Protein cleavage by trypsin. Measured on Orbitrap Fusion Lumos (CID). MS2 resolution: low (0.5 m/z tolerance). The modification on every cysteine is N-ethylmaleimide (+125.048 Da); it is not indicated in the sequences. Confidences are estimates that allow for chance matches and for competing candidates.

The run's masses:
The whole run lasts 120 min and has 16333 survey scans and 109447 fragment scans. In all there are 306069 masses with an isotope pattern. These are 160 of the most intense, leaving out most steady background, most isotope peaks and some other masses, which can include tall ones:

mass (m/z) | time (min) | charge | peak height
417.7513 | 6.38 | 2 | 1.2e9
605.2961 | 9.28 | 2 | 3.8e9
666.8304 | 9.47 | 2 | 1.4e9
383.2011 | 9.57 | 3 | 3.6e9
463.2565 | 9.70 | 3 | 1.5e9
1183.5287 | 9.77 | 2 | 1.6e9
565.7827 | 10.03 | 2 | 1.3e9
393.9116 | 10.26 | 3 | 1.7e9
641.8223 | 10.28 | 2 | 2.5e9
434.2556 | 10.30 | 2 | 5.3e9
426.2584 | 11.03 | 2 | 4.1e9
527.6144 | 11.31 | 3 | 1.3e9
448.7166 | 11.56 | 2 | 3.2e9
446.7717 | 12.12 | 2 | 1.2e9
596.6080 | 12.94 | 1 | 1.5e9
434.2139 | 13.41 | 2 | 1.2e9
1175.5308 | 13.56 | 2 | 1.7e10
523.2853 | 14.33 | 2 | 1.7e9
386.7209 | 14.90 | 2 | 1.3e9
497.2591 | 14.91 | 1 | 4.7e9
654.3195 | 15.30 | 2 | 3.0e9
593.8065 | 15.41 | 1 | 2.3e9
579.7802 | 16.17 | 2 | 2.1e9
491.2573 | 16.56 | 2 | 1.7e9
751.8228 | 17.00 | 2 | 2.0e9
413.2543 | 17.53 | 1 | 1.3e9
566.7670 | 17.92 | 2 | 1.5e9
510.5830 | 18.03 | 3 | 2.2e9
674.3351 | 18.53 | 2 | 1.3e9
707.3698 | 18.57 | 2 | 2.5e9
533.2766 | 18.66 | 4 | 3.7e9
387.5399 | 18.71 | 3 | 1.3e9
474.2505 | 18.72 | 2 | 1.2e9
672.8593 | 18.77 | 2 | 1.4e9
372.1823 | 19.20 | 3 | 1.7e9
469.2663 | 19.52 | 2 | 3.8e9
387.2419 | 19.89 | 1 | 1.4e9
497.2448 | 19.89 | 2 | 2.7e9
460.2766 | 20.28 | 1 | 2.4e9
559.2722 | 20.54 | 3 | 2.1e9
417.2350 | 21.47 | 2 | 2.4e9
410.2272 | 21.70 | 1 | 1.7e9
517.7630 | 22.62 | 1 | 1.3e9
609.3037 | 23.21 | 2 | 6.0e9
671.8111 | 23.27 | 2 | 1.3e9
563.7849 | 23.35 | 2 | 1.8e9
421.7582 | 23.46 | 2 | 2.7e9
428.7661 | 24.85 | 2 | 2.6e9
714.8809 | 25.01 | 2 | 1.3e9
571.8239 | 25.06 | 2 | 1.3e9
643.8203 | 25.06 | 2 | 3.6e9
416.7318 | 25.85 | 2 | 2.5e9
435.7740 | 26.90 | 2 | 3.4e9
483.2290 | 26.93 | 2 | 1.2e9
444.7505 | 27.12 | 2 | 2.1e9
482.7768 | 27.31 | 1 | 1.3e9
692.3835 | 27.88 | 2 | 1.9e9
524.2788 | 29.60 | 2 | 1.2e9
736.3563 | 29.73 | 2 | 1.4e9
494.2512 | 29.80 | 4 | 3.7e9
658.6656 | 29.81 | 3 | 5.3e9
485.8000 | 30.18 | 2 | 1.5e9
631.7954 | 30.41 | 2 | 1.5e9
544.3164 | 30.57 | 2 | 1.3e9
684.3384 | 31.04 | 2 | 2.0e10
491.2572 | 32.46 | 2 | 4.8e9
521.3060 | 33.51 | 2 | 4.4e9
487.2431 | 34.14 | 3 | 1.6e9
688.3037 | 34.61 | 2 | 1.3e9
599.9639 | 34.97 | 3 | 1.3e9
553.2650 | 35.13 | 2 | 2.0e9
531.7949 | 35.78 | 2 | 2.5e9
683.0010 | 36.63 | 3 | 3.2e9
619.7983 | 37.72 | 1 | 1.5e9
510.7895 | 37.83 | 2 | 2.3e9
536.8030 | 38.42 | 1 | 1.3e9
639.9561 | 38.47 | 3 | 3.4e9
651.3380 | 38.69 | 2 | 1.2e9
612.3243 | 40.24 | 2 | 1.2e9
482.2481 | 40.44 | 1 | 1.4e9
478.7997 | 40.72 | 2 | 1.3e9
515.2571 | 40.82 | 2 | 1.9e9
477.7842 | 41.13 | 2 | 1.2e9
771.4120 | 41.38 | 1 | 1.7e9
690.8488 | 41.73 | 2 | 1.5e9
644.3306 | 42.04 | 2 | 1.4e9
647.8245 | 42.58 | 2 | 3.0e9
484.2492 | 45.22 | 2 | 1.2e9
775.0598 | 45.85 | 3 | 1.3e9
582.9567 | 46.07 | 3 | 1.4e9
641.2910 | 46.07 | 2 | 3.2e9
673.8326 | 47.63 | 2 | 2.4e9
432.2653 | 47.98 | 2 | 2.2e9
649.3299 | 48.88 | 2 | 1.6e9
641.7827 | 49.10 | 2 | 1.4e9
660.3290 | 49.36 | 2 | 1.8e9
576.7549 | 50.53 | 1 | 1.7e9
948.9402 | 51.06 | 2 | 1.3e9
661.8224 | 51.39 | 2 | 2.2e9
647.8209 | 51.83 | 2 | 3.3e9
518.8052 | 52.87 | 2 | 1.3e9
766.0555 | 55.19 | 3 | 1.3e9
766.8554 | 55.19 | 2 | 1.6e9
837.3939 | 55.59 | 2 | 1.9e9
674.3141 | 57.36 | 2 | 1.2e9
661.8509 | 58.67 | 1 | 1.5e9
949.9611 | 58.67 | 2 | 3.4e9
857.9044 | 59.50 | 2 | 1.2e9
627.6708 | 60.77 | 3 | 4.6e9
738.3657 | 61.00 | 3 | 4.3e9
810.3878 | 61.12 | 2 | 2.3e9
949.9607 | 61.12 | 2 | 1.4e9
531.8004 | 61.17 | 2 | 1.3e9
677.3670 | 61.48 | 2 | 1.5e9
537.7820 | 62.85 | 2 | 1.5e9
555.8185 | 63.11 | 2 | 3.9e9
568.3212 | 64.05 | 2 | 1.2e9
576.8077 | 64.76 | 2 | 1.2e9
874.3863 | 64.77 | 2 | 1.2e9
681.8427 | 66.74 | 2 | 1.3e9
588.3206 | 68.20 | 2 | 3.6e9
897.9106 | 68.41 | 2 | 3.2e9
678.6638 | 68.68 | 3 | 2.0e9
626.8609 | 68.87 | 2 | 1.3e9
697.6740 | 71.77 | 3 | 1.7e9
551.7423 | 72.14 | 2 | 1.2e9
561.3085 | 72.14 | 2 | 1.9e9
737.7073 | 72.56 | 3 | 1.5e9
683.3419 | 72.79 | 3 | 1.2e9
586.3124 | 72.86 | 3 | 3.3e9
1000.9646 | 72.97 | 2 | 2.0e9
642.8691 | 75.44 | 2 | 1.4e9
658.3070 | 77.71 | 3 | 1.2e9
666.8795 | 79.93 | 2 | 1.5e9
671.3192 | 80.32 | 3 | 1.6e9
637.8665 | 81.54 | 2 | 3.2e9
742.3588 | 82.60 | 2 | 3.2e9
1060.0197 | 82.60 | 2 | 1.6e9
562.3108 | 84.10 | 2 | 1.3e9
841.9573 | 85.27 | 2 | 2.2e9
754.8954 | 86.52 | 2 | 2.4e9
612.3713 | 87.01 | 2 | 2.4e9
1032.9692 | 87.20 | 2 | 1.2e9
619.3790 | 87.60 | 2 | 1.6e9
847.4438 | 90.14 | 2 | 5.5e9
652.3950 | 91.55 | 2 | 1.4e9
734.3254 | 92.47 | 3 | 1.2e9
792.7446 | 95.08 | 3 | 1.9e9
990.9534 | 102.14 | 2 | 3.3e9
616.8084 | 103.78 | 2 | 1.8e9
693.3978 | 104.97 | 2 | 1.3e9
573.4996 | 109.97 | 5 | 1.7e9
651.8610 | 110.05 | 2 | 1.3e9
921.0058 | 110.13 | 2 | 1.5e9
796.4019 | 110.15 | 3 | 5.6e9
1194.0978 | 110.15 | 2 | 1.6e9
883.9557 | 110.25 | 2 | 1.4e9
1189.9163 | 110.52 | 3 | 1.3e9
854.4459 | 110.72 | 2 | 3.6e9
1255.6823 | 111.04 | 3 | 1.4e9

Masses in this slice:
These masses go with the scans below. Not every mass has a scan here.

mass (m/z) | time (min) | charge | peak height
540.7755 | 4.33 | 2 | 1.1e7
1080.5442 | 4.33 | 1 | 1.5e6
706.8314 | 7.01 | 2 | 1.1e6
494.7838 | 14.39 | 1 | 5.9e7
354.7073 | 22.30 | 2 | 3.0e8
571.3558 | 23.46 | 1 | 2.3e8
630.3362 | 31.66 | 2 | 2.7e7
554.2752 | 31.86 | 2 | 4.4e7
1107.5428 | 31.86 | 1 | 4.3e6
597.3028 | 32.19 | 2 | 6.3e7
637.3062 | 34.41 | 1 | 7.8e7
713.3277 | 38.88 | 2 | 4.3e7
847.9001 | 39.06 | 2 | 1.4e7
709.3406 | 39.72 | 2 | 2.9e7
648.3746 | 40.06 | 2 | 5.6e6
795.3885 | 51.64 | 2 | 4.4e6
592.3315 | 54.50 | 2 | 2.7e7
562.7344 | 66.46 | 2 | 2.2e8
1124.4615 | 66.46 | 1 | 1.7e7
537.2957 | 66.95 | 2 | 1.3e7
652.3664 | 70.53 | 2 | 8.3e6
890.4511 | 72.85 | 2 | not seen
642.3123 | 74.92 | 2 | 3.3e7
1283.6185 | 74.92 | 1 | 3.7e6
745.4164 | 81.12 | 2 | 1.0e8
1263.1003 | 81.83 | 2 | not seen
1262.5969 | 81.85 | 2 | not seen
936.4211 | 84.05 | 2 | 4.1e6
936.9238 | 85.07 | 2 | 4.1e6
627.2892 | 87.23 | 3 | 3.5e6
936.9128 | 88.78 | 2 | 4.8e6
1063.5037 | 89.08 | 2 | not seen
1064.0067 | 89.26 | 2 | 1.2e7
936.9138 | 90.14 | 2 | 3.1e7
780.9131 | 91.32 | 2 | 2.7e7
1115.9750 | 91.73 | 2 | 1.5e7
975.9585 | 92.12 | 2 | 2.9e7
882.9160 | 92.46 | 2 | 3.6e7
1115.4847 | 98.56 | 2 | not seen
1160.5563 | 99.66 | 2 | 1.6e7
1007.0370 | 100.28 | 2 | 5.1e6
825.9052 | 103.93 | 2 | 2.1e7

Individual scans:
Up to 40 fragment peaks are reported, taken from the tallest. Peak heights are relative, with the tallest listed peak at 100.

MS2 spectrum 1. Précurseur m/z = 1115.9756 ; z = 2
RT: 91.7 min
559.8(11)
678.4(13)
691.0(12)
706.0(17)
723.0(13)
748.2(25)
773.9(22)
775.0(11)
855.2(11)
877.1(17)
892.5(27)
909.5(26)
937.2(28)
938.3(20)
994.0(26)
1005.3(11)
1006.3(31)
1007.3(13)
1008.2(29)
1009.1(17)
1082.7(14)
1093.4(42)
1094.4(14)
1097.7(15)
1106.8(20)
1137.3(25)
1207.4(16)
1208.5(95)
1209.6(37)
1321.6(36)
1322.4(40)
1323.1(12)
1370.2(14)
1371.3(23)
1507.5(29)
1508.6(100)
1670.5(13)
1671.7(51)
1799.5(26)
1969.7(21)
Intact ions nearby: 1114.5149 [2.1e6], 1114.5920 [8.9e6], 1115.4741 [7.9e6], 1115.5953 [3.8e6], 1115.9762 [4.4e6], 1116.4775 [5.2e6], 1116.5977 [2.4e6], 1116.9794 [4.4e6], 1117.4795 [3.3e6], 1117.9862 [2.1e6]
Matched peaks:
y6 773.9
y7 +Y 937.2
y8 +A 1008.2
y9 +Q[Deamidated] 1137.3
y10 +A 1208.5
y11 +Y 1371.3
y17-H2O²⁺ 994.0
b9-H2O 1005.3
b9-NH3 1006.3
a17 1969.7
precursor-H2O²⁺ 1106.8
y6 iso1 775.0
y7 iso1 938.3
b9-NH3 iso1 1007.3
y8 iso1 1009.1
y10 iso1 1209.6
ID: IIGDNTDMYAQ[Deamidated]AYFDYDSK
Chance of being right: 75%
Could also be: another sequence or form (confidence 25%)

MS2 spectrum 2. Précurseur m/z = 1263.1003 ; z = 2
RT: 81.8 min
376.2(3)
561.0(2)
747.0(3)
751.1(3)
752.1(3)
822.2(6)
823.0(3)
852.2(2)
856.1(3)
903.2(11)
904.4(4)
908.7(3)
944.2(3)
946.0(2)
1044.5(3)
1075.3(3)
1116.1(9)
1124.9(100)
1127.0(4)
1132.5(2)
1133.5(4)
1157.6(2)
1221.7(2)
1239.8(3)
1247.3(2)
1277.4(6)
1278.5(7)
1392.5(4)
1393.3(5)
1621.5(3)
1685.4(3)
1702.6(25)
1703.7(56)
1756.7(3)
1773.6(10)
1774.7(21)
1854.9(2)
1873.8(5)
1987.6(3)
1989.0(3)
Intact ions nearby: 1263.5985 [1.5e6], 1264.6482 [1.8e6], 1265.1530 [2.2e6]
Matched peaks:
y9 903.2
y11 +GD 1075.3
y13 +TT 1277.4
y14 +D 1392.5
y17 +PNV 1702.6
y17²⁺ 852.2
y18 +A 1773.6
y22²⁺ 1124.9
b6 751.1
b7 +A 822.2
b10 +PNV 1132.5
b15 1621.5
y18-NH3 1756.7
y9 iso1 904.4
ID: IYPYDVAPNVDTTGDGVADEGSLR as its M+1 isotope
Chance of being right: 85%
Could also be: another sequence or form (confidence 15%)

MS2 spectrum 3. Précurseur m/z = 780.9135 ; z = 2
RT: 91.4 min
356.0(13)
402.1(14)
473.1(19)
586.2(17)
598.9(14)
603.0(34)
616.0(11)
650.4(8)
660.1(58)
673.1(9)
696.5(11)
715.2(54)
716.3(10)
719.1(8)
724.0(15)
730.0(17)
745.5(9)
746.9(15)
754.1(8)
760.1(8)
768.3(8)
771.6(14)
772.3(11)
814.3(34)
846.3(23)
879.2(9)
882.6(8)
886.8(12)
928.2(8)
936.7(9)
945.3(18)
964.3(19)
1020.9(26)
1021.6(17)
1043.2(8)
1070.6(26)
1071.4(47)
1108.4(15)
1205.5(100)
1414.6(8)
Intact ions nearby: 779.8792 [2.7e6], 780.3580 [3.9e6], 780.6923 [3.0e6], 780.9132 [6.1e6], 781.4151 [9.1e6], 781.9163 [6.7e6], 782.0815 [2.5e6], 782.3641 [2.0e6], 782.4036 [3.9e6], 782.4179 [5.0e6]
Matched peaks:
y3 +NIR 402.1
y4 +A 473.1
y5 +I 586.2
y6 +E 715.2
y7 +V 814.3
y8 +M 945.3
y9 +Y 1108.4
y10 +P 1205.5
y10²⁺ 603.0
y11²⁺ +N 660.1
y13²⁺ +GL 745.5
b4 356.0
b6 +PY 616.0
b8 +MV 846.3
y12-H2O 1414.6
b10-NH3 1071.4
precursor-H2O²⁺ 771.6
y6 iso1 716.3
ID: AGLNPYMVEIANIR
Chance of being right: 99%

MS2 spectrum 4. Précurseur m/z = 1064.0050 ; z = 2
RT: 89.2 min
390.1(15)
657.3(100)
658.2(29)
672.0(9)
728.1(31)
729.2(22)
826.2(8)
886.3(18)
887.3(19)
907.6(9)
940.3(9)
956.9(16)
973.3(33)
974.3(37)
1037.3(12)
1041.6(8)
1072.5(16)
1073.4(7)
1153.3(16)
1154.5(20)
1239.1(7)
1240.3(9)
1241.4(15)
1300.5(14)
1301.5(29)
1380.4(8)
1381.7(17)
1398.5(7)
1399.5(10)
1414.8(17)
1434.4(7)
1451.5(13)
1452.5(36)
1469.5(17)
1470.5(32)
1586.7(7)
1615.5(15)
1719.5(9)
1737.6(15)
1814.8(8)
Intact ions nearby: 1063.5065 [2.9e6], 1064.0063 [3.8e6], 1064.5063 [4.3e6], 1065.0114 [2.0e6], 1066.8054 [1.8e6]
Matched peaks:
y3 +NTR 390.1
y6 +PAV 657.3
y7 +A 728.1
y9 +GT 886.3
y10 +S 973.3
y11 +V 1072.5
y12 +C 1300.5
y16²⁺ 907.6
y17²⁺ +V 956.9
b8 826.2
b10 +CV 1153.3
b11 +S 1240.3
b13 +GT 1398.5
b14 +A 1469.5
b13-H2O 1380.4
b14-H2O 1451.5
y6 iso1 658.2
y11 iso1 1073.4
ID: GGVVCGDLCVSGTAPAVNTR as its M+1 isotope
Chance of being right: 90%

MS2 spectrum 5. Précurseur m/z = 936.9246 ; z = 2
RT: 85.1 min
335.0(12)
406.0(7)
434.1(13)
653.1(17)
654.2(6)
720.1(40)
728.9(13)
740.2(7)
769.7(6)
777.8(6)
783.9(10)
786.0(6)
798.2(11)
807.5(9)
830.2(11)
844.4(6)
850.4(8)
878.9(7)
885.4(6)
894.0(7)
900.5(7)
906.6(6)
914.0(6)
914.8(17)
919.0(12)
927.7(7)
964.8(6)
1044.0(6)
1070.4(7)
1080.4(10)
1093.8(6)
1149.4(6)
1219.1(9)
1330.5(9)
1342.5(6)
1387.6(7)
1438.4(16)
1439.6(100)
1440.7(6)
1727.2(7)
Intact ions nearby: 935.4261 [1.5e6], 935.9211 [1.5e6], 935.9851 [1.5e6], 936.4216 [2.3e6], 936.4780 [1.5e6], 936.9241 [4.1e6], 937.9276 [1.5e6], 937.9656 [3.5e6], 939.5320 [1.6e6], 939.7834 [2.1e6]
Matched peaks:
y4 653.1
y12 1438.4
y12²⁺ 720.1
y14²⁺ +GV 798.2
b3 +NYG 335.0
b4 +V 434.1
b12 1219.1
a4 406.0
y4 iso1 654.2
ID: NYGVPFDNGAAISCYR as its M+1 isotope
Chance of being right: 45%
Could also be: NYGVPFDN[Deamidated]GAAISCYR (confidence 20%); another sequence or form (confidence 35%)
A deamidated peptide is hard to tell from a heavier isotope of the unmodified one.

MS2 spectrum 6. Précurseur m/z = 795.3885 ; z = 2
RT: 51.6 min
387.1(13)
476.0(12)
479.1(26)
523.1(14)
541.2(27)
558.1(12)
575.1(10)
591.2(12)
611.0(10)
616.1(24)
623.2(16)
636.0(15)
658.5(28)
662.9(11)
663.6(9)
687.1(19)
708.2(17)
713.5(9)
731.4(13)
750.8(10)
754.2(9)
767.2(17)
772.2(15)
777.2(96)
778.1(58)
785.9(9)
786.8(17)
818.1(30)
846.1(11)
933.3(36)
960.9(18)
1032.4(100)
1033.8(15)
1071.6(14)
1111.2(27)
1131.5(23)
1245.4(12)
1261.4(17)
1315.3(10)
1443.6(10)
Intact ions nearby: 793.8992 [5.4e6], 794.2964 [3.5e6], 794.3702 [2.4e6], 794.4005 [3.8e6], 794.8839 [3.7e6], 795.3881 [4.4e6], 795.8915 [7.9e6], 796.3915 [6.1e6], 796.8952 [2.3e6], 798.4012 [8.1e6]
Matched peaks:
y4 479.1
y5 +H 616.1
y6 +A 687.1
y7 +M 818.1
y8 +D 933.3
y9 +V 1032.4
y10 +V 1131.5
y11 +N 1245.4
y11²⁺ 623.2
y13²⁺ +VA 708.2
b6 558.1
b8 +VD 772.2
b11 +MAH 1111.2
b13 +GF 1315.3
b14 +Q 1443.6
b6-NH3 541.2
b8-H2O 754.2
ID: SSVANVVDMAHGFQK
Chance of being right: 99%

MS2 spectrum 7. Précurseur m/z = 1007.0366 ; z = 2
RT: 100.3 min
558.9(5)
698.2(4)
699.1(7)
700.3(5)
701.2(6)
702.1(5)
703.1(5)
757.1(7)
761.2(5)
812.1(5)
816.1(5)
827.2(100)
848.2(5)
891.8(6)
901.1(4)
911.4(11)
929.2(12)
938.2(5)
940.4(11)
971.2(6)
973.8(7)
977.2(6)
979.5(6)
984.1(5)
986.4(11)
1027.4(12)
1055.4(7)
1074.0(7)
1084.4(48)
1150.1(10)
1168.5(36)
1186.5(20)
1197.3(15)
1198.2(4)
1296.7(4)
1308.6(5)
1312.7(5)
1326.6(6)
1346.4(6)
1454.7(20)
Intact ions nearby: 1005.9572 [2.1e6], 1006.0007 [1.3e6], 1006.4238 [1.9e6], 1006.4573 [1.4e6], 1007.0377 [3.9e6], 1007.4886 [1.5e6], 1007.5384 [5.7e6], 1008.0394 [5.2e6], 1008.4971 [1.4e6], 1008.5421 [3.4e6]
Matched peaks:
y8 827.2
y9 +I 940.4
y10 +S 1027.4
y11 +G 1084.4
y13 +EI 1326.6
y15 +GA 1454.7
y18²⁺ +SLQ 891.8
b8 816.1
b9 +I 929.2
b10 +G 986.4
b12 +SI 1186.5
y13-H2O 1308.6
b9-H2O 911.4
b11-H2O 1055.4
b12-H2O 1168.5
ID: MVSLQGAEIGSIPLNEVAGK
Chance of being right: 99%

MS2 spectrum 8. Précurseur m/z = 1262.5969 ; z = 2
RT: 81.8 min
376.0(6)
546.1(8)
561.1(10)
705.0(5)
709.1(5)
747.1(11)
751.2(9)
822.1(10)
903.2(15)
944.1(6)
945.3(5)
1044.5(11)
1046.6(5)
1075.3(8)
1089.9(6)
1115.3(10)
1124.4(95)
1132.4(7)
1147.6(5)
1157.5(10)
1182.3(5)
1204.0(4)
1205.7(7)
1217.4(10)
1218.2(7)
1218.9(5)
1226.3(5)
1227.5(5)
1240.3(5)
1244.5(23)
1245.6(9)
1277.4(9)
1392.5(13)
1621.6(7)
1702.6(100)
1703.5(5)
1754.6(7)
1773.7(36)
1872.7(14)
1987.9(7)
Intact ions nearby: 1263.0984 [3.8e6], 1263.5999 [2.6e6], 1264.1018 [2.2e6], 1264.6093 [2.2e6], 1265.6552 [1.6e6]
Matched peaks:
y5 561.1
y7 +AD 747.1
y9 +GV 903.2
y11 +GD 1075.3
y13 +TT 1277.4
y14 +D 1392.5
y17 +PNV 1702.6
y18 +A 1773.7
y19 +V 1872.7
y20 +D 1987.9
y22²⁺ +PY 1124.4
b6 751.2
b7 +A 822.1
b10 +PNV 1132.4
b15 1621.6
b10-NH3 1115.3
y17 iso1 1703.5
ID: IYPYDVAPNVDTTGDGVADEGSLR
Chance of being right: 99%

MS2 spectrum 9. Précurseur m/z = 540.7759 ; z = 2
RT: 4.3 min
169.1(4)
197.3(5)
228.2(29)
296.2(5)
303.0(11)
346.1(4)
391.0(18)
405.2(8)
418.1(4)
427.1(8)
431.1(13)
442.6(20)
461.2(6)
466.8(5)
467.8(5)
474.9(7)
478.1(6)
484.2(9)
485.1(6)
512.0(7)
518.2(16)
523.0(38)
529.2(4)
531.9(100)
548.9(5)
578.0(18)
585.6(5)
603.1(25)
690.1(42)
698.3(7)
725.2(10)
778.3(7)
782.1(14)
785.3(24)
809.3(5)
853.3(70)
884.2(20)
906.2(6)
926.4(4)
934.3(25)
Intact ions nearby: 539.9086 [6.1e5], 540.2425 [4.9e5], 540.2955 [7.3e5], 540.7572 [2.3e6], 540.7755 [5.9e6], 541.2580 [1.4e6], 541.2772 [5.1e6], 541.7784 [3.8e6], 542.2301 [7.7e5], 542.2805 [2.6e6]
Matched peaks:
y2 +RQ 303.0
y3 +Q 431.1
y5 +AT 603.1
y6 +S 690.1
y7 +Y 853.3
y7²⁺ 427.1
y8²⁺ +N 484.2
b2 +IN 228.2
b3 +Y 391.0
b4 +S 478.1
b7 +ATQ 778.3
b8 +R 934.3
y7-H2O²⁺ 418.1
b4-NH3 461.2
precursor-H2O²⁺ 531.9
ID: INYSATQRQ
Chance of being right: 99%

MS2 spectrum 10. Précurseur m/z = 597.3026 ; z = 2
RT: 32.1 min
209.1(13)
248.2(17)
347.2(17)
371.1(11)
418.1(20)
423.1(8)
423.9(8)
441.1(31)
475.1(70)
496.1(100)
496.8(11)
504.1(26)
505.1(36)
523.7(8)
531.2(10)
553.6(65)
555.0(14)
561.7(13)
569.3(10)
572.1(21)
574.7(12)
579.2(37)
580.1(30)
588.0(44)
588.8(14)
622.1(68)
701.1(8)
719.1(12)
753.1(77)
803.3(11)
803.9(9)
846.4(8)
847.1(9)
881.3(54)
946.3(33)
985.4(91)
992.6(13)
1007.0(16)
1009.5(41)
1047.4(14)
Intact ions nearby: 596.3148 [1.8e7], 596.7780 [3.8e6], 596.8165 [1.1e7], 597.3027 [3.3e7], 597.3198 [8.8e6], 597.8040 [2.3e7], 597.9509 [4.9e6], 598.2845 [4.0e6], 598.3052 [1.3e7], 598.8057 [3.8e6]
Matched peaks:
y2 +TK 248.2
y3 +V 347.2
y4 +A 418.1
y5 +G 475.1
y6 +F 622.1
y7 +M 753.1
y8 +Q 881.3
y9 +Q 1009.5
y9²⁺ 505.1
y10²⁺ +P 553.6
b4 441.1
b5 +M 572.1
b6 +F 719.1
b8 +GA 847.1
b9 +V 946.3
b10 +T 1047.4
b4-H2O 423.1
b4-NH3 423.9
b5-NH3 555.0
b6-H2O 701.1
precursor-H2O²⁺ 588.0
ID: SPQQMFGAVTK
Chance of being right: 99%

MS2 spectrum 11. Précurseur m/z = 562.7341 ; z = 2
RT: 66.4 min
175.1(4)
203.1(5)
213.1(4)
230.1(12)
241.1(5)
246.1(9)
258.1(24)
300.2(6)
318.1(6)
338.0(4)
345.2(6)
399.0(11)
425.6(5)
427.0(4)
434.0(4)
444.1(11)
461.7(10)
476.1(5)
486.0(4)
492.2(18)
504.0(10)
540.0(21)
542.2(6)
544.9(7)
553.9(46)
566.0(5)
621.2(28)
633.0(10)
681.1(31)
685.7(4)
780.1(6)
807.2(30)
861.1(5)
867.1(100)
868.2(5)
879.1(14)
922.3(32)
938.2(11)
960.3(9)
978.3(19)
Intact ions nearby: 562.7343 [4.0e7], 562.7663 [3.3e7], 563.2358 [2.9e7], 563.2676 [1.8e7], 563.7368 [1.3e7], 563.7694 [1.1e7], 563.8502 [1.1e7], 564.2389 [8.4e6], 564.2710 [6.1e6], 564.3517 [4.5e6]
Matched peaks:
y1 +R 175.1
y2 +Y 338.0
y3 +C 566.0
y4 +D 681.1
y5 +W 867.1
y5²⁺ 434.0
y6 +A 938.2
b2 +WA 258.1
b3 +W 444.1
b3-NH3 427.0
a2 230.1
precursor-H2O²⁺ 553.9
y5 iso1 868.2
ID: WAWDCYR
Chance of being right: 99%

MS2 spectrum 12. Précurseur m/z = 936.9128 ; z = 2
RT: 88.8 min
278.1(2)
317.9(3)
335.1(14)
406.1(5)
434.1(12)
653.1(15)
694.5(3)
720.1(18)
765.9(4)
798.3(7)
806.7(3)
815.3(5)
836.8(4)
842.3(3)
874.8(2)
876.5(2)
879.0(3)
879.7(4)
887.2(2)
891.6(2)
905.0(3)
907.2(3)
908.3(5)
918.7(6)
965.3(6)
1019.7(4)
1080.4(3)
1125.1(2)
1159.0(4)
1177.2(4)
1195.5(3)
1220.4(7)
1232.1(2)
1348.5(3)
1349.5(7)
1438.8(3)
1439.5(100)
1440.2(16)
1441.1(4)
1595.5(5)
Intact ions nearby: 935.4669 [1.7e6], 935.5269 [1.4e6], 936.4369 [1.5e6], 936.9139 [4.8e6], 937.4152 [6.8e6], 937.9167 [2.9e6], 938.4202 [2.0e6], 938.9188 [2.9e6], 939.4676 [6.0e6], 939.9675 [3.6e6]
Matched peaks:
y4 653.1
y9 1080.4
y10 +D 1195.5
y12 +PF 1439.5
y12²⁺ 720.1
y14 +GV 1595.5
y14²⁺ 798.3
y15²⁺ +Y 879.7
b2 +NY 278.1
b3 +G 335.1
b4 +V 434.1
b12 1220.4
b3-NH3 317.9
a4 406.1
ID: NYGVPFDN[Deamidated]GAAISCYR
Chance of being right: 95%

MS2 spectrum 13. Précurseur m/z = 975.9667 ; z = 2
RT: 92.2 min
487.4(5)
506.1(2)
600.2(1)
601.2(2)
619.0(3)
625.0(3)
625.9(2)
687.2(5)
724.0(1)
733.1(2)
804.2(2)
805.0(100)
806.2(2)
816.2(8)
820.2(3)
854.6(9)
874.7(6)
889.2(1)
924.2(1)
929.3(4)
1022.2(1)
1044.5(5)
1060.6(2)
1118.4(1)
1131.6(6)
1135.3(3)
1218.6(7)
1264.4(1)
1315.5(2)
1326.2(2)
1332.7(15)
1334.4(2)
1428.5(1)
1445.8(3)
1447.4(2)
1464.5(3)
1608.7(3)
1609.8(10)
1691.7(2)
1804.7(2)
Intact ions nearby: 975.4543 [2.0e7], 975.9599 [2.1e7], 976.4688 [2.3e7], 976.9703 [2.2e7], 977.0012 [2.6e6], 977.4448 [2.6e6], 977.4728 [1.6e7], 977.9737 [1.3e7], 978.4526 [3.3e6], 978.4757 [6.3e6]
Matched peaks:
y4 487.4
y5 +I 600.2
y6 +S 687.2
y7 +E 816.2
y8 +I 929.3
y9 +D 1044.5
y10 +S 1131.6
y11 +S 1218.6
y12 +N 1332.7
y13 +I 1445.8
y16²⁺ +MGD 874.7
b5 506.1
b6 +I 619.0
b8 +NS 820.2
b10 +SD 1022.2
b11 +I 1135.3
b12 +E 1264.4
b14 +SI 1464.5
b17 +QVL 1804.7
y12-NH3 1315.5
b6-H2O 601.2
b9-H2O 889.2
ID: DSMGDINSSDIESIQVLK
Chance of being right: 99%

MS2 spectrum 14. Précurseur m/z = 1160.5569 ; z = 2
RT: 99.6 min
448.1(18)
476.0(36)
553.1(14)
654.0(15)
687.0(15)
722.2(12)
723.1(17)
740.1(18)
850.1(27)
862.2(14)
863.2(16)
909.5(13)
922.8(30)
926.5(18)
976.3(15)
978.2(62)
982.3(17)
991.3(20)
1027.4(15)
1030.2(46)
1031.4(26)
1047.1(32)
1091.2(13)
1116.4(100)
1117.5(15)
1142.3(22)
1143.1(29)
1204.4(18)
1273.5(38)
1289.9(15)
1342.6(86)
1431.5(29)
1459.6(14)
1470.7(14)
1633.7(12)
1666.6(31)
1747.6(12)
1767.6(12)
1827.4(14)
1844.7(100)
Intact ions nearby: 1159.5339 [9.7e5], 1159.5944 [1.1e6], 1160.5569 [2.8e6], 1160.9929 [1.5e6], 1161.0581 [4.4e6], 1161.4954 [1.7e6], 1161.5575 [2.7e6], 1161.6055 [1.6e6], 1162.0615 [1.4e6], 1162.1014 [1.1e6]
Matched peaks:
y5 553.1
y6 +T 654.0
y9 +FMD 1047.1
y12 +PVV 1342.6
y13 +Q 1470.7
y14 +Y 1633.7
y15 +N 1747.6
y16 +P 1844.7
y16²⁺ 922.8
y17²⁺ +H 991.3
b4 476.0
b6 +PN 687.0
b7 +Y 850.1
b8 +Q 978.2
b11 +PVV 1273.5
b14 +FMD 1666.6
b15 +T 1767.6
y9-NH3 1030.2
y17-H2O²⁺ 982.3
a4 448.1
y9-NH3 iso1 1031.4
ID: [Gln->pyro-Glu]-QNIHPNYQPVVFMDTTTGFK
Chance of being right: 90%

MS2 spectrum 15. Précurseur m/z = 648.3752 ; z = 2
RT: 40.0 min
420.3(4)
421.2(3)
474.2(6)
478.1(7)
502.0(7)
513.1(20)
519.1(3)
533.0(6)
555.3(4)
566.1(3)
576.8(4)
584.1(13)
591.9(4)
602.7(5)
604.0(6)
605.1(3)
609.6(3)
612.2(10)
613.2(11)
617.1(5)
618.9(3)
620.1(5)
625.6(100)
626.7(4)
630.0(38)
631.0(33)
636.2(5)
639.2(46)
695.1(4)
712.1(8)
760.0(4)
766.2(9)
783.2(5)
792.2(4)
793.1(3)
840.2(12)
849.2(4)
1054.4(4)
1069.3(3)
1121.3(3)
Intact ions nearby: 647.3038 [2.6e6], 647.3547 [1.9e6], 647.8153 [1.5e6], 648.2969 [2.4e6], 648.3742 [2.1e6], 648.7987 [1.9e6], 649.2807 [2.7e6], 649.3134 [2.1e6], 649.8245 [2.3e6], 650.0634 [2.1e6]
Matched peaks:
y4 513.1
y7 +QQA 840.2
y9 +TI 1054.4
b7 783.2
b10 +PQI 1121.3
b7-NH3 766.2
y5 or b5 584.1
y6 or b6 712.1
precursor-H2O²⁺ 639.2
ID: QLTIQQAPQIR
Chance of being right: 95%

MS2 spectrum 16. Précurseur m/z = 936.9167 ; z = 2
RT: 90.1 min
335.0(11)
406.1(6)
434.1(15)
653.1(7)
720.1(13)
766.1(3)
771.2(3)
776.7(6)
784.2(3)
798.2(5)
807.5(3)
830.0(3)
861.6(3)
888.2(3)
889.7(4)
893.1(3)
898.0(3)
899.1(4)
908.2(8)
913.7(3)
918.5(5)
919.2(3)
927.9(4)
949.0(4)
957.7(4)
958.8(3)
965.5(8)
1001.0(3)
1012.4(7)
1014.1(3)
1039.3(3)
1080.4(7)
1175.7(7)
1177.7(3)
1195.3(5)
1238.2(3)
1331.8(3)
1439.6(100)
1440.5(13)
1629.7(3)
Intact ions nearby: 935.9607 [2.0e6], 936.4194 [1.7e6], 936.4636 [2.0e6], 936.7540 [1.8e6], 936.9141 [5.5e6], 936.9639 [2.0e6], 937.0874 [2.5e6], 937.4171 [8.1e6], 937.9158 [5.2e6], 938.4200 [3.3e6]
Same precursor as scan 12. Recurring here: scan 12's b3, b4, y4, y9, y10, y12, y12²⁺ and y14²⁺.
Matched peaks:
y4 653.1
y5 +I 766.1
y9 1080.4
y10 +D 1195.3
y12 +PF 1439.6
y12²⁺ 720.1
y14²⁺ +GV 798.2
b3 +NYG 335.0
b4 +V 434.1
a4 406.1
b8 or y7 908.2
precursor-H2O²⁺ 927.9
y12 iso1 1440.5
ID: NYGVPFDN[Deamidated]GAAISCYR
Chance of being right: 98%

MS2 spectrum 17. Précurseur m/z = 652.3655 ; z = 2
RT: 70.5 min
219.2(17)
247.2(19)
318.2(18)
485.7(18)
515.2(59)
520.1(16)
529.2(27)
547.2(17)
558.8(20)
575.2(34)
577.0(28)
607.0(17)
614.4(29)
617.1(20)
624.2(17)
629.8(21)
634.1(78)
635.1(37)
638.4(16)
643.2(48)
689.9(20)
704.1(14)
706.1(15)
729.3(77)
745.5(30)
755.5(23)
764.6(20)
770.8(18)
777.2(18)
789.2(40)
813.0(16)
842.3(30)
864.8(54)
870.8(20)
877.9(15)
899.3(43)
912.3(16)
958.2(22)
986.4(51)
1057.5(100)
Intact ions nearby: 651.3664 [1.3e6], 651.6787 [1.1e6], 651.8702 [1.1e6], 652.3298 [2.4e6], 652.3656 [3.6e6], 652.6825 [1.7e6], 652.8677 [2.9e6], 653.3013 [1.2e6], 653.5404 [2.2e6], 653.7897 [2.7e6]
Matched peaks:
y5 515.2
y6 +V 614.4
y7 +D 729.3
y8 +I 842.3
y9 +G 899.3
y10 +S 986.4
y11 +A 1057.5
y11²⁺ 529.2
b2 +FV 247.2
b3 +A 318.2
b6 +SGI 575.2
b8 +DV 789.2
a2 219.2
a6 547.2
precursor-H2O²⁺ 643.2
ID: FVASGIDVPTGLK
Chance of being right: 99%

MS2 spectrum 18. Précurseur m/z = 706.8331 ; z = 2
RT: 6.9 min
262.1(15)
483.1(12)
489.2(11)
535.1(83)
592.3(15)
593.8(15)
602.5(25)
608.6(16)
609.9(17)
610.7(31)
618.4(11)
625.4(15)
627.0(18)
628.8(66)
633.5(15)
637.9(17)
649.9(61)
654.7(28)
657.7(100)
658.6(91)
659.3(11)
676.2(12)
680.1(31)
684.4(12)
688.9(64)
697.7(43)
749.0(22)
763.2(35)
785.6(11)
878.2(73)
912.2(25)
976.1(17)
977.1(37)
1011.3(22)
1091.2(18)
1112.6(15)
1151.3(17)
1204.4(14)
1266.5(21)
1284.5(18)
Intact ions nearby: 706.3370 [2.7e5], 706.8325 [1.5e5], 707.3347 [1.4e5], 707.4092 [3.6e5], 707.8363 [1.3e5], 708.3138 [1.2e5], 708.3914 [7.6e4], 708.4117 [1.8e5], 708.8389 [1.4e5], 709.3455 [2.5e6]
Matched peaks:
y2 +DK 262.1
y5 +SGE 535.1
y6 +N[Deamidated] 649.9
y7 +V 749.0
y8 +Y 912.2
y9 +V 1011.3
y12 +GDT 1284.5
b7 763.2
b8 +N[Deamidated] 878.2
b11 +SGE 1151.3
b12 +D 1266.5
b5-H2O 483.1
b12²⁺ or y12-H2O²⁺ 633.5
precursor-H2O²⁺ 697.7
ID: KGDTVYVN[Deamidated]SGEDK
Chance of being right: 99%

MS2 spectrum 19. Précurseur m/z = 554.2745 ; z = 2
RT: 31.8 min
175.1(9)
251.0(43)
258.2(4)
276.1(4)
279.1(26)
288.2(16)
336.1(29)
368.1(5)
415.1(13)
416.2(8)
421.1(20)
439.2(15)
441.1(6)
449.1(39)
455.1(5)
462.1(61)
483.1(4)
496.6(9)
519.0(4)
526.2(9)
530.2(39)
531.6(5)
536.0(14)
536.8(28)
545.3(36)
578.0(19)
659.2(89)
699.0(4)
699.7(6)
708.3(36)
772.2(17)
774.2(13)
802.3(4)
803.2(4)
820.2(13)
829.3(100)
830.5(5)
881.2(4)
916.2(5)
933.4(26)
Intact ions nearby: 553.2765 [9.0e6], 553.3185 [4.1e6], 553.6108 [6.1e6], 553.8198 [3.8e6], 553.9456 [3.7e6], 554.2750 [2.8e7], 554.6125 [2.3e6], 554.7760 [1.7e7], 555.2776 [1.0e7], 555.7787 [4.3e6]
Matched peaks:
y1 +R 175.1
y2 +I 288.2
y3 +Q 416.2
y4 +N 530.2
y5 +E 659.2
y7²⁺ +AF 439.2
b4 449.1
b7 +ENQ 820.2
b8 +I 933.4
b7-H2O 802.3
a4 421.1
precursor-H2O²⁺ 545.3
ID: TEAFENQIR
Chance of being right: 99%

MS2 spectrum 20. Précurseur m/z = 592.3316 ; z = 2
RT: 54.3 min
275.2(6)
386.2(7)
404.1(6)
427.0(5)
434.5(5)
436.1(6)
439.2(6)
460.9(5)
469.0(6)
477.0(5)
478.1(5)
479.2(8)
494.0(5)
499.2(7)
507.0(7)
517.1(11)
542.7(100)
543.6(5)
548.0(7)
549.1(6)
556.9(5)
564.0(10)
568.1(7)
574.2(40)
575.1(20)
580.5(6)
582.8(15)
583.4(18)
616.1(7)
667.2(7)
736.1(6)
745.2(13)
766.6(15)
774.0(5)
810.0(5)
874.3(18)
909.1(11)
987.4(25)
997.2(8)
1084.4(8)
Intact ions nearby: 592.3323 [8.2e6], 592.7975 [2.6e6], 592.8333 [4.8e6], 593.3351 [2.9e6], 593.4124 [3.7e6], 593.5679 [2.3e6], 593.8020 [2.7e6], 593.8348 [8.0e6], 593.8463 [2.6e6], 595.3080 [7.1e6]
Matched peaks:
y3 +EQK 404.1
y4 +L 517.1
y5 +V 616.1
y6 +E 745.2
y7 +E 874.3
y8 +L 987.4
y8²⁺ 494.0
y9 +P 1084.4
y9²⁺ 542.7
b4 439.2
b5 +E 568.1
b6 +V 667.2
y4-H2O 499.2
precursor-H2O²⁺ 583.4
ID: VPLEEVLEQK
Chance of being right: 99%

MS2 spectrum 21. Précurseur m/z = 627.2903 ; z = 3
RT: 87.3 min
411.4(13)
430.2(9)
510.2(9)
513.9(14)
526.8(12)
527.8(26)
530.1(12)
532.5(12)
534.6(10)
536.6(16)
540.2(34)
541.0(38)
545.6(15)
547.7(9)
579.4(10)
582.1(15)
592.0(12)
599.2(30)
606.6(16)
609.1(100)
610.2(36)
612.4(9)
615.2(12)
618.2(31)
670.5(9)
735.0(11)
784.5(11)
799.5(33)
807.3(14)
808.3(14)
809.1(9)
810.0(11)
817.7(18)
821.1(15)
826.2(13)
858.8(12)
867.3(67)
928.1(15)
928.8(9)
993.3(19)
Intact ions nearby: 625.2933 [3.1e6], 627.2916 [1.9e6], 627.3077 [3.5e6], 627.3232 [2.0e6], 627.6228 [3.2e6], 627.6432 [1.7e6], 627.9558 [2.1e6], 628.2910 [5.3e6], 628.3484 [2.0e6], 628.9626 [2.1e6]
Matched peaks:
y4 540.2
y6 +MQ 799.5
y8²⁺ +ME 530.1
b6 821.1
b8²⁺ +ME 541.0
b9²⁺ +M 606.6
b12²⁺ +QFF 817.7
b13²⁺ +V 867.3
ID: MREFEQMEMQFFVK
Chance of being right: 99%

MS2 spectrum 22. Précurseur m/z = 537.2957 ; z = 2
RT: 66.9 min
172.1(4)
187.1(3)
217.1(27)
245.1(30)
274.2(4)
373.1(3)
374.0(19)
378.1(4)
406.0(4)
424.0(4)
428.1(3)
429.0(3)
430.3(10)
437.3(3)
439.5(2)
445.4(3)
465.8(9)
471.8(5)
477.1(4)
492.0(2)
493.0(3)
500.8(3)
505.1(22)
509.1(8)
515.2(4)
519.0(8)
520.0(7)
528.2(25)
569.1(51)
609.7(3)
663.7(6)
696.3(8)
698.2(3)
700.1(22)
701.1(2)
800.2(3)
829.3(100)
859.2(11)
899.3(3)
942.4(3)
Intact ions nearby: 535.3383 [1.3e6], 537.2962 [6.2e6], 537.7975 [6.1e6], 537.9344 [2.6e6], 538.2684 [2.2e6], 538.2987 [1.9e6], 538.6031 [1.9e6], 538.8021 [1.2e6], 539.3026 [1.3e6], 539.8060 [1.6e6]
Matched peaks:
y2 +VR 274.2
y3 +V 373.1
y5 +PV 569.1
y6 +M 700.1
y7 +E 829.3
y8 +I 942.4
y8²⁺ 471.8
b2 +MI 245.1
b3 +E 374.0
b4 +M 505.1
b7 +PVV 800.2
b8 +V 899.3
a2 217.1
a4 477.1
precursor-H2O²⁺ 528.2
ID: MIEMPVVVR
Chance of being right: 99%

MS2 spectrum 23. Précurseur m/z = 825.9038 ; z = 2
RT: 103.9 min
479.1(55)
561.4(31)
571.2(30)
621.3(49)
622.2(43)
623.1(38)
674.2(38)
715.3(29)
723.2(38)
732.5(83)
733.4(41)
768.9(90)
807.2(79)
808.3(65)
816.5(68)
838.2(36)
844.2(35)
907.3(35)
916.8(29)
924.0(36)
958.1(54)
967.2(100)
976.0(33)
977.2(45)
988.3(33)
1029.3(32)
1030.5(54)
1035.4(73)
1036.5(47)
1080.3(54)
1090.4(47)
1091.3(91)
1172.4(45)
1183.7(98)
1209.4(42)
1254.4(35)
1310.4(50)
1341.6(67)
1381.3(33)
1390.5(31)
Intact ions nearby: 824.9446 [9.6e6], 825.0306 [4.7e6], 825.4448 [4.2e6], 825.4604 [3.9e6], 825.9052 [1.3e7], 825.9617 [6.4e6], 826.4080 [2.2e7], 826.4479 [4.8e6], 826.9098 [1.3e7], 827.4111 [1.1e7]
Matched peaks:
y4 479.1
y6 +ML 723.2
y7 +D 838.2
y8 +E 967.2
y9 +I 1080.3
y10 +E 1209.4
y11 +T 1310.4
b6 571.2
b11 1172.4
b13 +FA 1390.5
precursor-H2O²⁺ 816.5
ID: APTATEIEDMLFANK
Chance of being right: 99%

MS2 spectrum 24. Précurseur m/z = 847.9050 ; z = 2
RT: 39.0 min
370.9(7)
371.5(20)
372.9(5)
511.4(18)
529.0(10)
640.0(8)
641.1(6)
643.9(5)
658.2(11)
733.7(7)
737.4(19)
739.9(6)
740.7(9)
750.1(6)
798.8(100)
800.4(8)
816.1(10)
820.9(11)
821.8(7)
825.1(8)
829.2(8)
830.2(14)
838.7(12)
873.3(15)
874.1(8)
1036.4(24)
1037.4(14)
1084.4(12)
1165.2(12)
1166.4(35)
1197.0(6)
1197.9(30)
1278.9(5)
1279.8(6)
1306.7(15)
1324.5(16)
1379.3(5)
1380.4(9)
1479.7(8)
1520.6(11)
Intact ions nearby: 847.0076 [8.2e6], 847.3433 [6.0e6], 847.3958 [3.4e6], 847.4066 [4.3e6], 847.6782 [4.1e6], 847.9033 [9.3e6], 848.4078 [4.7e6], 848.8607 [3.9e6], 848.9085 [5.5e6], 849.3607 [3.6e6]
Matched peaks:
y10 1166.4
y12 +TI 1380.4
y13 +V 1479.7
y13²⁺ 740.7
b6 658.2
b12 1324.5
b14 +PV 1520.6
b5-H2O or y5-H2O 511.4
y5 or b5 529.0
y11²⁺ or b6-H2O 640.0
precursor-H2O²⁺ 838.7
ID: SQVTIEYDDN[Deamidated]GTPVR
Chance of being right: 50%
Could also be: SQVTIEYDDNGTPVR as its M+1 isotope (confidence 35%)
A deamidated peptide is hard to tell from a heavier isotope of the unmodified one.

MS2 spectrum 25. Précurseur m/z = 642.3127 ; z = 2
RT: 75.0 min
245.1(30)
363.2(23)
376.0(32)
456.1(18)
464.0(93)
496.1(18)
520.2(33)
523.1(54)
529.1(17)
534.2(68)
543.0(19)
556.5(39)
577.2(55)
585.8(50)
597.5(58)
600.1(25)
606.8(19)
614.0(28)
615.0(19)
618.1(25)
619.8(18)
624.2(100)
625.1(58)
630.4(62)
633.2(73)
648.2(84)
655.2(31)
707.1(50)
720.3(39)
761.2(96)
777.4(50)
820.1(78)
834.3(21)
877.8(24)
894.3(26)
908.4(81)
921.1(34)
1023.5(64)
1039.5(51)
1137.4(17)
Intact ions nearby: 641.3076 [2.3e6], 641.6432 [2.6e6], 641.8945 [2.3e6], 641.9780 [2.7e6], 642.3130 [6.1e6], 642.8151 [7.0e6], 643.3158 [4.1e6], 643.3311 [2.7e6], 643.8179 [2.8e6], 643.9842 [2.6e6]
Matched peaks:
y3 +ESK 363.2
y4 +T 464.0
y5 +I 577.2
y6 +A 648.2
y7 +L 761.2
y8 +F 908.4
y9 +M 1039.5
y9²⁺ 520.2
b2 +DE 245.1
b3 +M 376.0
b4 +F 523.1
b6 +LA 707.1
b7 +I 820.1
b8 +T 921.1
b10 +ES 1137.4
b5-H2O 618.1
precursor-H2O²⁺ 633.2
ID: DEMFLAITESK
Chance of being right: 99%

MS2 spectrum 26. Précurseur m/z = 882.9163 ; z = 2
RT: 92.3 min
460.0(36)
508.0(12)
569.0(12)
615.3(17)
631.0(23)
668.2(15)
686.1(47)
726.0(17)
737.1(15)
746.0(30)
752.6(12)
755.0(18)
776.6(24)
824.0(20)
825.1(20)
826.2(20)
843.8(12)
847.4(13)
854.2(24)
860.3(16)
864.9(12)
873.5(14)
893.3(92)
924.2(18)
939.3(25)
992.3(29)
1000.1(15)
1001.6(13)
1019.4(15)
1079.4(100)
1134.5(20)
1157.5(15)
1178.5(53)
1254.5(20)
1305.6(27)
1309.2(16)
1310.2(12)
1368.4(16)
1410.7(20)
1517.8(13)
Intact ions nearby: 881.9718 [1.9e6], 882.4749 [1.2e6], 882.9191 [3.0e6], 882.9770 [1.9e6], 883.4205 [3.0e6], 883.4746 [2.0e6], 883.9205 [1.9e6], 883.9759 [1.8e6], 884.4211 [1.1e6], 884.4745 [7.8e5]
Matched peaks:
y4 460.0
y6 +GN 631.0
y7 +D 746.0
y8 +F 893.3
y9 +V 992.3
y10 +S 1079.4
y11 +V 1178.5
y12 +M 1309.2
y13 +T 1410.7
y15²⁺ +PW 847.4
b6 686.1
b9 +SVF 1019.4
b10 +D 1134.5
b12 +GN 1305.6
b14 +PD 1517.8
b5-H2O 569.0
b6-H2O 668.2
b7-H2O 755.0
b8-H2O 854.2
y12 iso1 1310.2
ID: APWTMVSVFDGNPDTK
Chance of being right: 99%

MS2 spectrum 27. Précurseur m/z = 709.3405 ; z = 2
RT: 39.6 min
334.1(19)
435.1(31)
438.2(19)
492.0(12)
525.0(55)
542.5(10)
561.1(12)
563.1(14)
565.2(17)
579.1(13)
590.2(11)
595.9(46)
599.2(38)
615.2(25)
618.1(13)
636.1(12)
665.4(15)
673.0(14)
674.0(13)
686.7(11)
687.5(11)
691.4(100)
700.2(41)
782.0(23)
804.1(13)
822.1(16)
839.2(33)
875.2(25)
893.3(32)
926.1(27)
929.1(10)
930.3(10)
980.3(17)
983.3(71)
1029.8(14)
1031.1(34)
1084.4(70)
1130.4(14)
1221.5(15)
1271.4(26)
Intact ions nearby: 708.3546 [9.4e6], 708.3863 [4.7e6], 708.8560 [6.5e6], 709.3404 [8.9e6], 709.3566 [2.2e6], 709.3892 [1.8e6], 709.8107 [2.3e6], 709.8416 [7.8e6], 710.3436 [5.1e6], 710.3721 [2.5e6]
Matched peaks:
y3 +YQK 438.2
y4 +S 525.0
y5 +A 595.9
y6 +W 782.0
y7 +G 839.2
y8 +S 926.1
y9 +G 983.3
y10 +T 1084.4
y11²⁺ +I 599.2
b3 +GYI 334.1
b4 +T 435.1
b5 +G 492.0
b6 +S 579.1
b7 +G 636.1
b8 +W 822.1
b9 +A 893.3
b10 +S 980.3
b12 +YQ 1271.4
b6-H2O 561.1
b7-H2O 618.1
b8-H2O 804.1
b9-H2O 875.2
precursor-H2O²⁺ 700.2
ID: GYITGSGWASYQK
Chance of being right: 99%

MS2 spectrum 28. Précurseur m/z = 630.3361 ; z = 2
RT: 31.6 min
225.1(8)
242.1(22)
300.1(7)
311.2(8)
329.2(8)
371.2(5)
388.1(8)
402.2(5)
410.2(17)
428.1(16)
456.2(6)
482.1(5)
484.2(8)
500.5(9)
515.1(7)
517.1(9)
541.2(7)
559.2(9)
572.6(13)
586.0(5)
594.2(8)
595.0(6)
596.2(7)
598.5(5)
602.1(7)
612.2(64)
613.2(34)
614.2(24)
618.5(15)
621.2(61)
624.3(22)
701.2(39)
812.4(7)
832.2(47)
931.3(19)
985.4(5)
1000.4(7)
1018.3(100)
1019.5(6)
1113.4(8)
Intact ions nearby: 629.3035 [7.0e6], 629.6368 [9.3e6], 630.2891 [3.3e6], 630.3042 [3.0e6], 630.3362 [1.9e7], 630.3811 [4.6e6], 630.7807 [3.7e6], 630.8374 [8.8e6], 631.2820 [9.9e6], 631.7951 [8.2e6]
Matched peaks:
y3 +IQK 388.1
y4 +E 517.1
y5 +P 614.2
y6 +S 701.2
y7 +M 832.2
y8 +V 931.3
y9 +S 1018.3
b2 +LQ 242.1
b4 +SV 428.1
b5 +M 559.2
b9 985.4
b10 +Q 1113.4
y3-NH3 371.2
y5-H2O 596.2
y9-H2O 1000.4
b3-H2O 311.2
b4-H2O 410.2
b5-H2O 541.2
precursor-H2O²⁺ 621.2
y9 iso1 1019.5
ID: LQSVMSPEIQK
Chance of being right: 99%

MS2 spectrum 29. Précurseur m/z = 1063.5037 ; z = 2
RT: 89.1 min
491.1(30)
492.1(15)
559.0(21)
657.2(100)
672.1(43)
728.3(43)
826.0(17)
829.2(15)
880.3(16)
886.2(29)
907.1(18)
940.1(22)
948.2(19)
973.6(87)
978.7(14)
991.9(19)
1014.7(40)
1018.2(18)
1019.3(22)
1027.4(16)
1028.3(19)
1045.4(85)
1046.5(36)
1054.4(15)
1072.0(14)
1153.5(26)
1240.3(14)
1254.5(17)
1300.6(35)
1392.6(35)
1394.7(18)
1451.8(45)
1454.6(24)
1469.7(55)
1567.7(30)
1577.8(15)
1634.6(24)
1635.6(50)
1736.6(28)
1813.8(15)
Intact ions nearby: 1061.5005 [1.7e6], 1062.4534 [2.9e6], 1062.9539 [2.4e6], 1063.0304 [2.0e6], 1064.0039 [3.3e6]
Matched peaks:
y6 657.2
y7 +A 728.3
y8 +T 829.2
y9 +G 886.2
y10 +S 973.6
y12 +CV 1300.6
y16 1813.8
b8 826.0
b10 +CV 1153.5
b11 +S 1240.3
b14 +GTA 1469.7
b17 +PAV 1736.6
ID: GGVVCGDLCVSGTAPAVNTR
Chance of being right: 90%

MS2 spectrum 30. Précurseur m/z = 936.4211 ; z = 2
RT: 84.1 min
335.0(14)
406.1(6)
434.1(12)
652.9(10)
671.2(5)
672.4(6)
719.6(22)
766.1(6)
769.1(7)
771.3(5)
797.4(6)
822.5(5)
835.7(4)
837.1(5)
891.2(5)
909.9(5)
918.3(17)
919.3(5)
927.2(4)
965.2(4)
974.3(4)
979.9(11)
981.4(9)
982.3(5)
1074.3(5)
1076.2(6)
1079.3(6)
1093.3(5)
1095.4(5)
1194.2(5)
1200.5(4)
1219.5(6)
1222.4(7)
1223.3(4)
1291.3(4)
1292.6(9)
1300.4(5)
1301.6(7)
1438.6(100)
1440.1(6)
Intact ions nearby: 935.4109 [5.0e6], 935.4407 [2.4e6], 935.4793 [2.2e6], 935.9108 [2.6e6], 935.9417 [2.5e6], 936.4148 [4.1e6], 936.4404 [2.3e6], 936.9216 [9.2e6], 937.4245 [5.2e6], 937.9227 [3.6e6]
Compared with scan 12, this peptide measures about 0.98 Da lighter. Shared peaks include scan 12's b3, b4, y4 and y12²⁺.
Matched peaks:
y4 652.9
y5 +I 766.1
y6 +A 837.1
y8 +GA 965.2
y9 +N 1079.3
y10 +D 1194.2
y11²⁺ +F 671.2
y12 +P 1438.6
y12²⁺ 719.6
b3 +NYG 335.0
b4 +V 434.1
b12 1219.5
y7-NH3 891.2
a4 406.1
ID: NYGVPFDNGAAISCYR
Chance of being right: 99%

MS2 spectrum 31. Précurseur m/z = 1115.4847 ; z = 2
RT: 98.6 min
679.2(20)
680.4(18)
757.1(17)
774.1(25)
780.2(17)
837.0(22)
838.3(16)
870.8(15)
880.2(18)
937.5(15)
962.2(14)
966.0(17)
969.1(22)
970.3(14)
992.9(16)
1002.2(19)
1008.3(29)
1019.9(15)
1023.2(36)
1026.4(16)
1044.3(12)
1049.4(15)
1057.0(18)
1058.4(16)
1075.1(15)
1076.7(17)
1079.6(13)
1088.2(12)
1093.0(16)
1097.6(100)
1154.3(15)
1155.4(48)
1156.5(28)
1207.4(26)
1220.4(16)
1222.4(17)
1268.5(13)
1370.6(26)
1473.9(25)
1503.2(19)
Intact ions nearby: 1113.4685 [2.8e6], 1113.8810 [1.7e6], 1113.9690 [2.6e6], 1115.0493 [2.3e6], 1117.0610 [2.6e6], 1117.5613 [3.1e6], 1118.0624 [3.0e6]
Matched peaks:
y6 774.1
y7 +Y 937.5
y8 +A 1008.3
y10 +AQ 1207.4
y11 +Y 1370.6
y17²⁺ 1002.2
b9 1023.2
b11 +AQ 1222.4
y6-NH3 757.1
ID: IIGDNTDMYAQAYFDYDSK
Chance of being right: 90%

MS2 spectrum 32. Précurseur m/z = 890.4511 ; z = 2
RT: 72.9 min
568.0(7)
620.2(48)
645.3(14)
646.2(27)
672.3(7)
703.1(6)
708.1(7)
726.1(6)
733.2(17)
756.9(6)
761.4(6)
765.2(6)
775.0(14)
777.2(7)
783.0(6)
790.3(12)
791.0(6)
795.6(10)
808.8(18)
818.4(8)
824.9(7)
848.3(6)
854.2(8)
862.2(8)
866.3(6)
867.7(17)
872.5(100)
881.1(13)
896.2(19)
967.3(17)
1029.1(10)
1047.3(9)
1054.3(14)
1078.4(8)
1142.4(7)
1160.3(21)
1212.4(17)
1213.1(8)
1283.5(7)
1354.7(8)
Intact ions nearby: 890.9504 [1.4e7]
Matched peaks:
y5 620.2
y6 +L 733.2
y7 +Y 896.2
y8 +A 967.3
y9 +S 1054.3
y11 +GT 1212.4
y12 +A 1283.5
y15²⁺ +YVA 808.8
b5 568.0
b7 +GT 726.1
b10 +SAY 1047.3
b11 +L 1160.3
b7-H2O 708.1
b9-H2O 866.3
b10-H2O 1029.1
b11-H2O 1142.4
precursor-H2O²⁺ 881.1
ID: YYVAAGTSAYLPNYVK
Chance of being right: 99%

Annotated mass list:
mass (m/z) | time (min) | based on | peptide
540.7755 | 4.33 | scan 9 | INYSATQRQ
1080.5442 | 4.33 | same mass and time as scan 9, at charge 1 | INYSATQRQ
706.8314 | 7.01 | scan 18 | KGDTVYVN[Deamidated]SGEDK
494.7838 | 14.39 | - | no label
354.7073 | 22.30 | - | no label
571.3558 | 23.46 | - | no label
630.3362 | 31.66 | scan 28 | LQSVMSPEIQK
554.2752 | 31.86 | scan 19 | TEAFENQIR
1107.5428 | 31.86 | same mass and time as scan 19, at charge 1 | TEAFENQIR
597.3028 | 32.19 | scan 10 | SPQQMFGAVTK
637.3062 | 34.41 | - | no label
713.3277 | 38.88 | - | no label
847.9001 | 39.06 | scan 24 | SQVTIEYDDN[Deamidated]GTPVR (uncertain)
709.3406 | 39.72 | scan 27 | GYITGSGWASYQK
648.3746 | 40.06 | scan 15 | QLTIQQAPQIR
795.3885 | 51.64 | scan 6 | SSVANVVDMAHGFQK
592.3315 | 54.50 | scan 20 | VPLEEVLEQK
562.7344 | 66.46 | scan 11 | WAWDCYR
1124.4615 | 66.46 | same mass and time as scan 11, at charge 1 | WAWDCYR
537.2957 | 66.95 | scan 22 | MIEMPVVVR
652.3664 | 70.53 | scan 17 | FVASGIDVPTGLK
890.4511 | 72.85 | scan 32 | YYVAAGTSAYLPNYVK
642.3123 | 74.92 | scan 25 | DEMFLAITESK
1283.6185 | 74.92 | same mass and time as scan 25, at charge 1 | DEMFLAITESK
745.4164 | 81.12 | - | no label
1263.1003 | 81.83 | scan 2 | IYPYDVAPNVDTTGDGVADEGSLR as its M+1 isotope
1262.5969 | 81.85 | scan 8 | IYPYDVAPNVDTTGDGVADEGSLR
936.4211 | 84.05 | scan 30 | NYGVPFDNGAAISCYR
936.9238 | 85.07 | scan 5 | NYGVPFDNGAAISCYR as its M+1 isotope (only a guess)
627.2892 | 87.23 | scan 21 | MREFEQMEMQFFVK
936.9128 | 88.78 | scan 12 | NYGVPFDN[Deamidated]GAAISCYR
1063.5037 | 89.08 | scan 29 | GGVVCGDLCVSGTAPAVNTR
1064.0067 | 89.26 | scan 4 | GGVVCGDLCVSGTAPAVNTR as its M+1 isotope
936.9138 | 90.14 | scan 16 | NYGVPFDN[Deamidated]GAAISCYR
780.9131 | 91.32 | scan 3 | AGLNPYMVEIANIR
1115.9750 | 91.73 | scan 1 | IIGDNTDMYAQ[Deamidated]AYFDYDSK (uncertain)
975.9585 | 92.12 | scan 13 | DSMGDINSSDIESIQVLK
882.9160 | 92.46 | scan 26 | APWTMVSVFDGNPDTK
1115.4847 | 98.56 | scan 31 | IIGDNTDMYAQAYFDYDSK
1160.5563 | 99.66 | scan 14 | [Gln->pyro-Glu]-QNIHPNYQPVVFMDTTTGFK
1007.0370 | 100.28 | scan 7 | MVSLQGAEIGSIPLNEVAGK
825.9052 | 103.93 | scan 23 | APTATEIEDMLFANK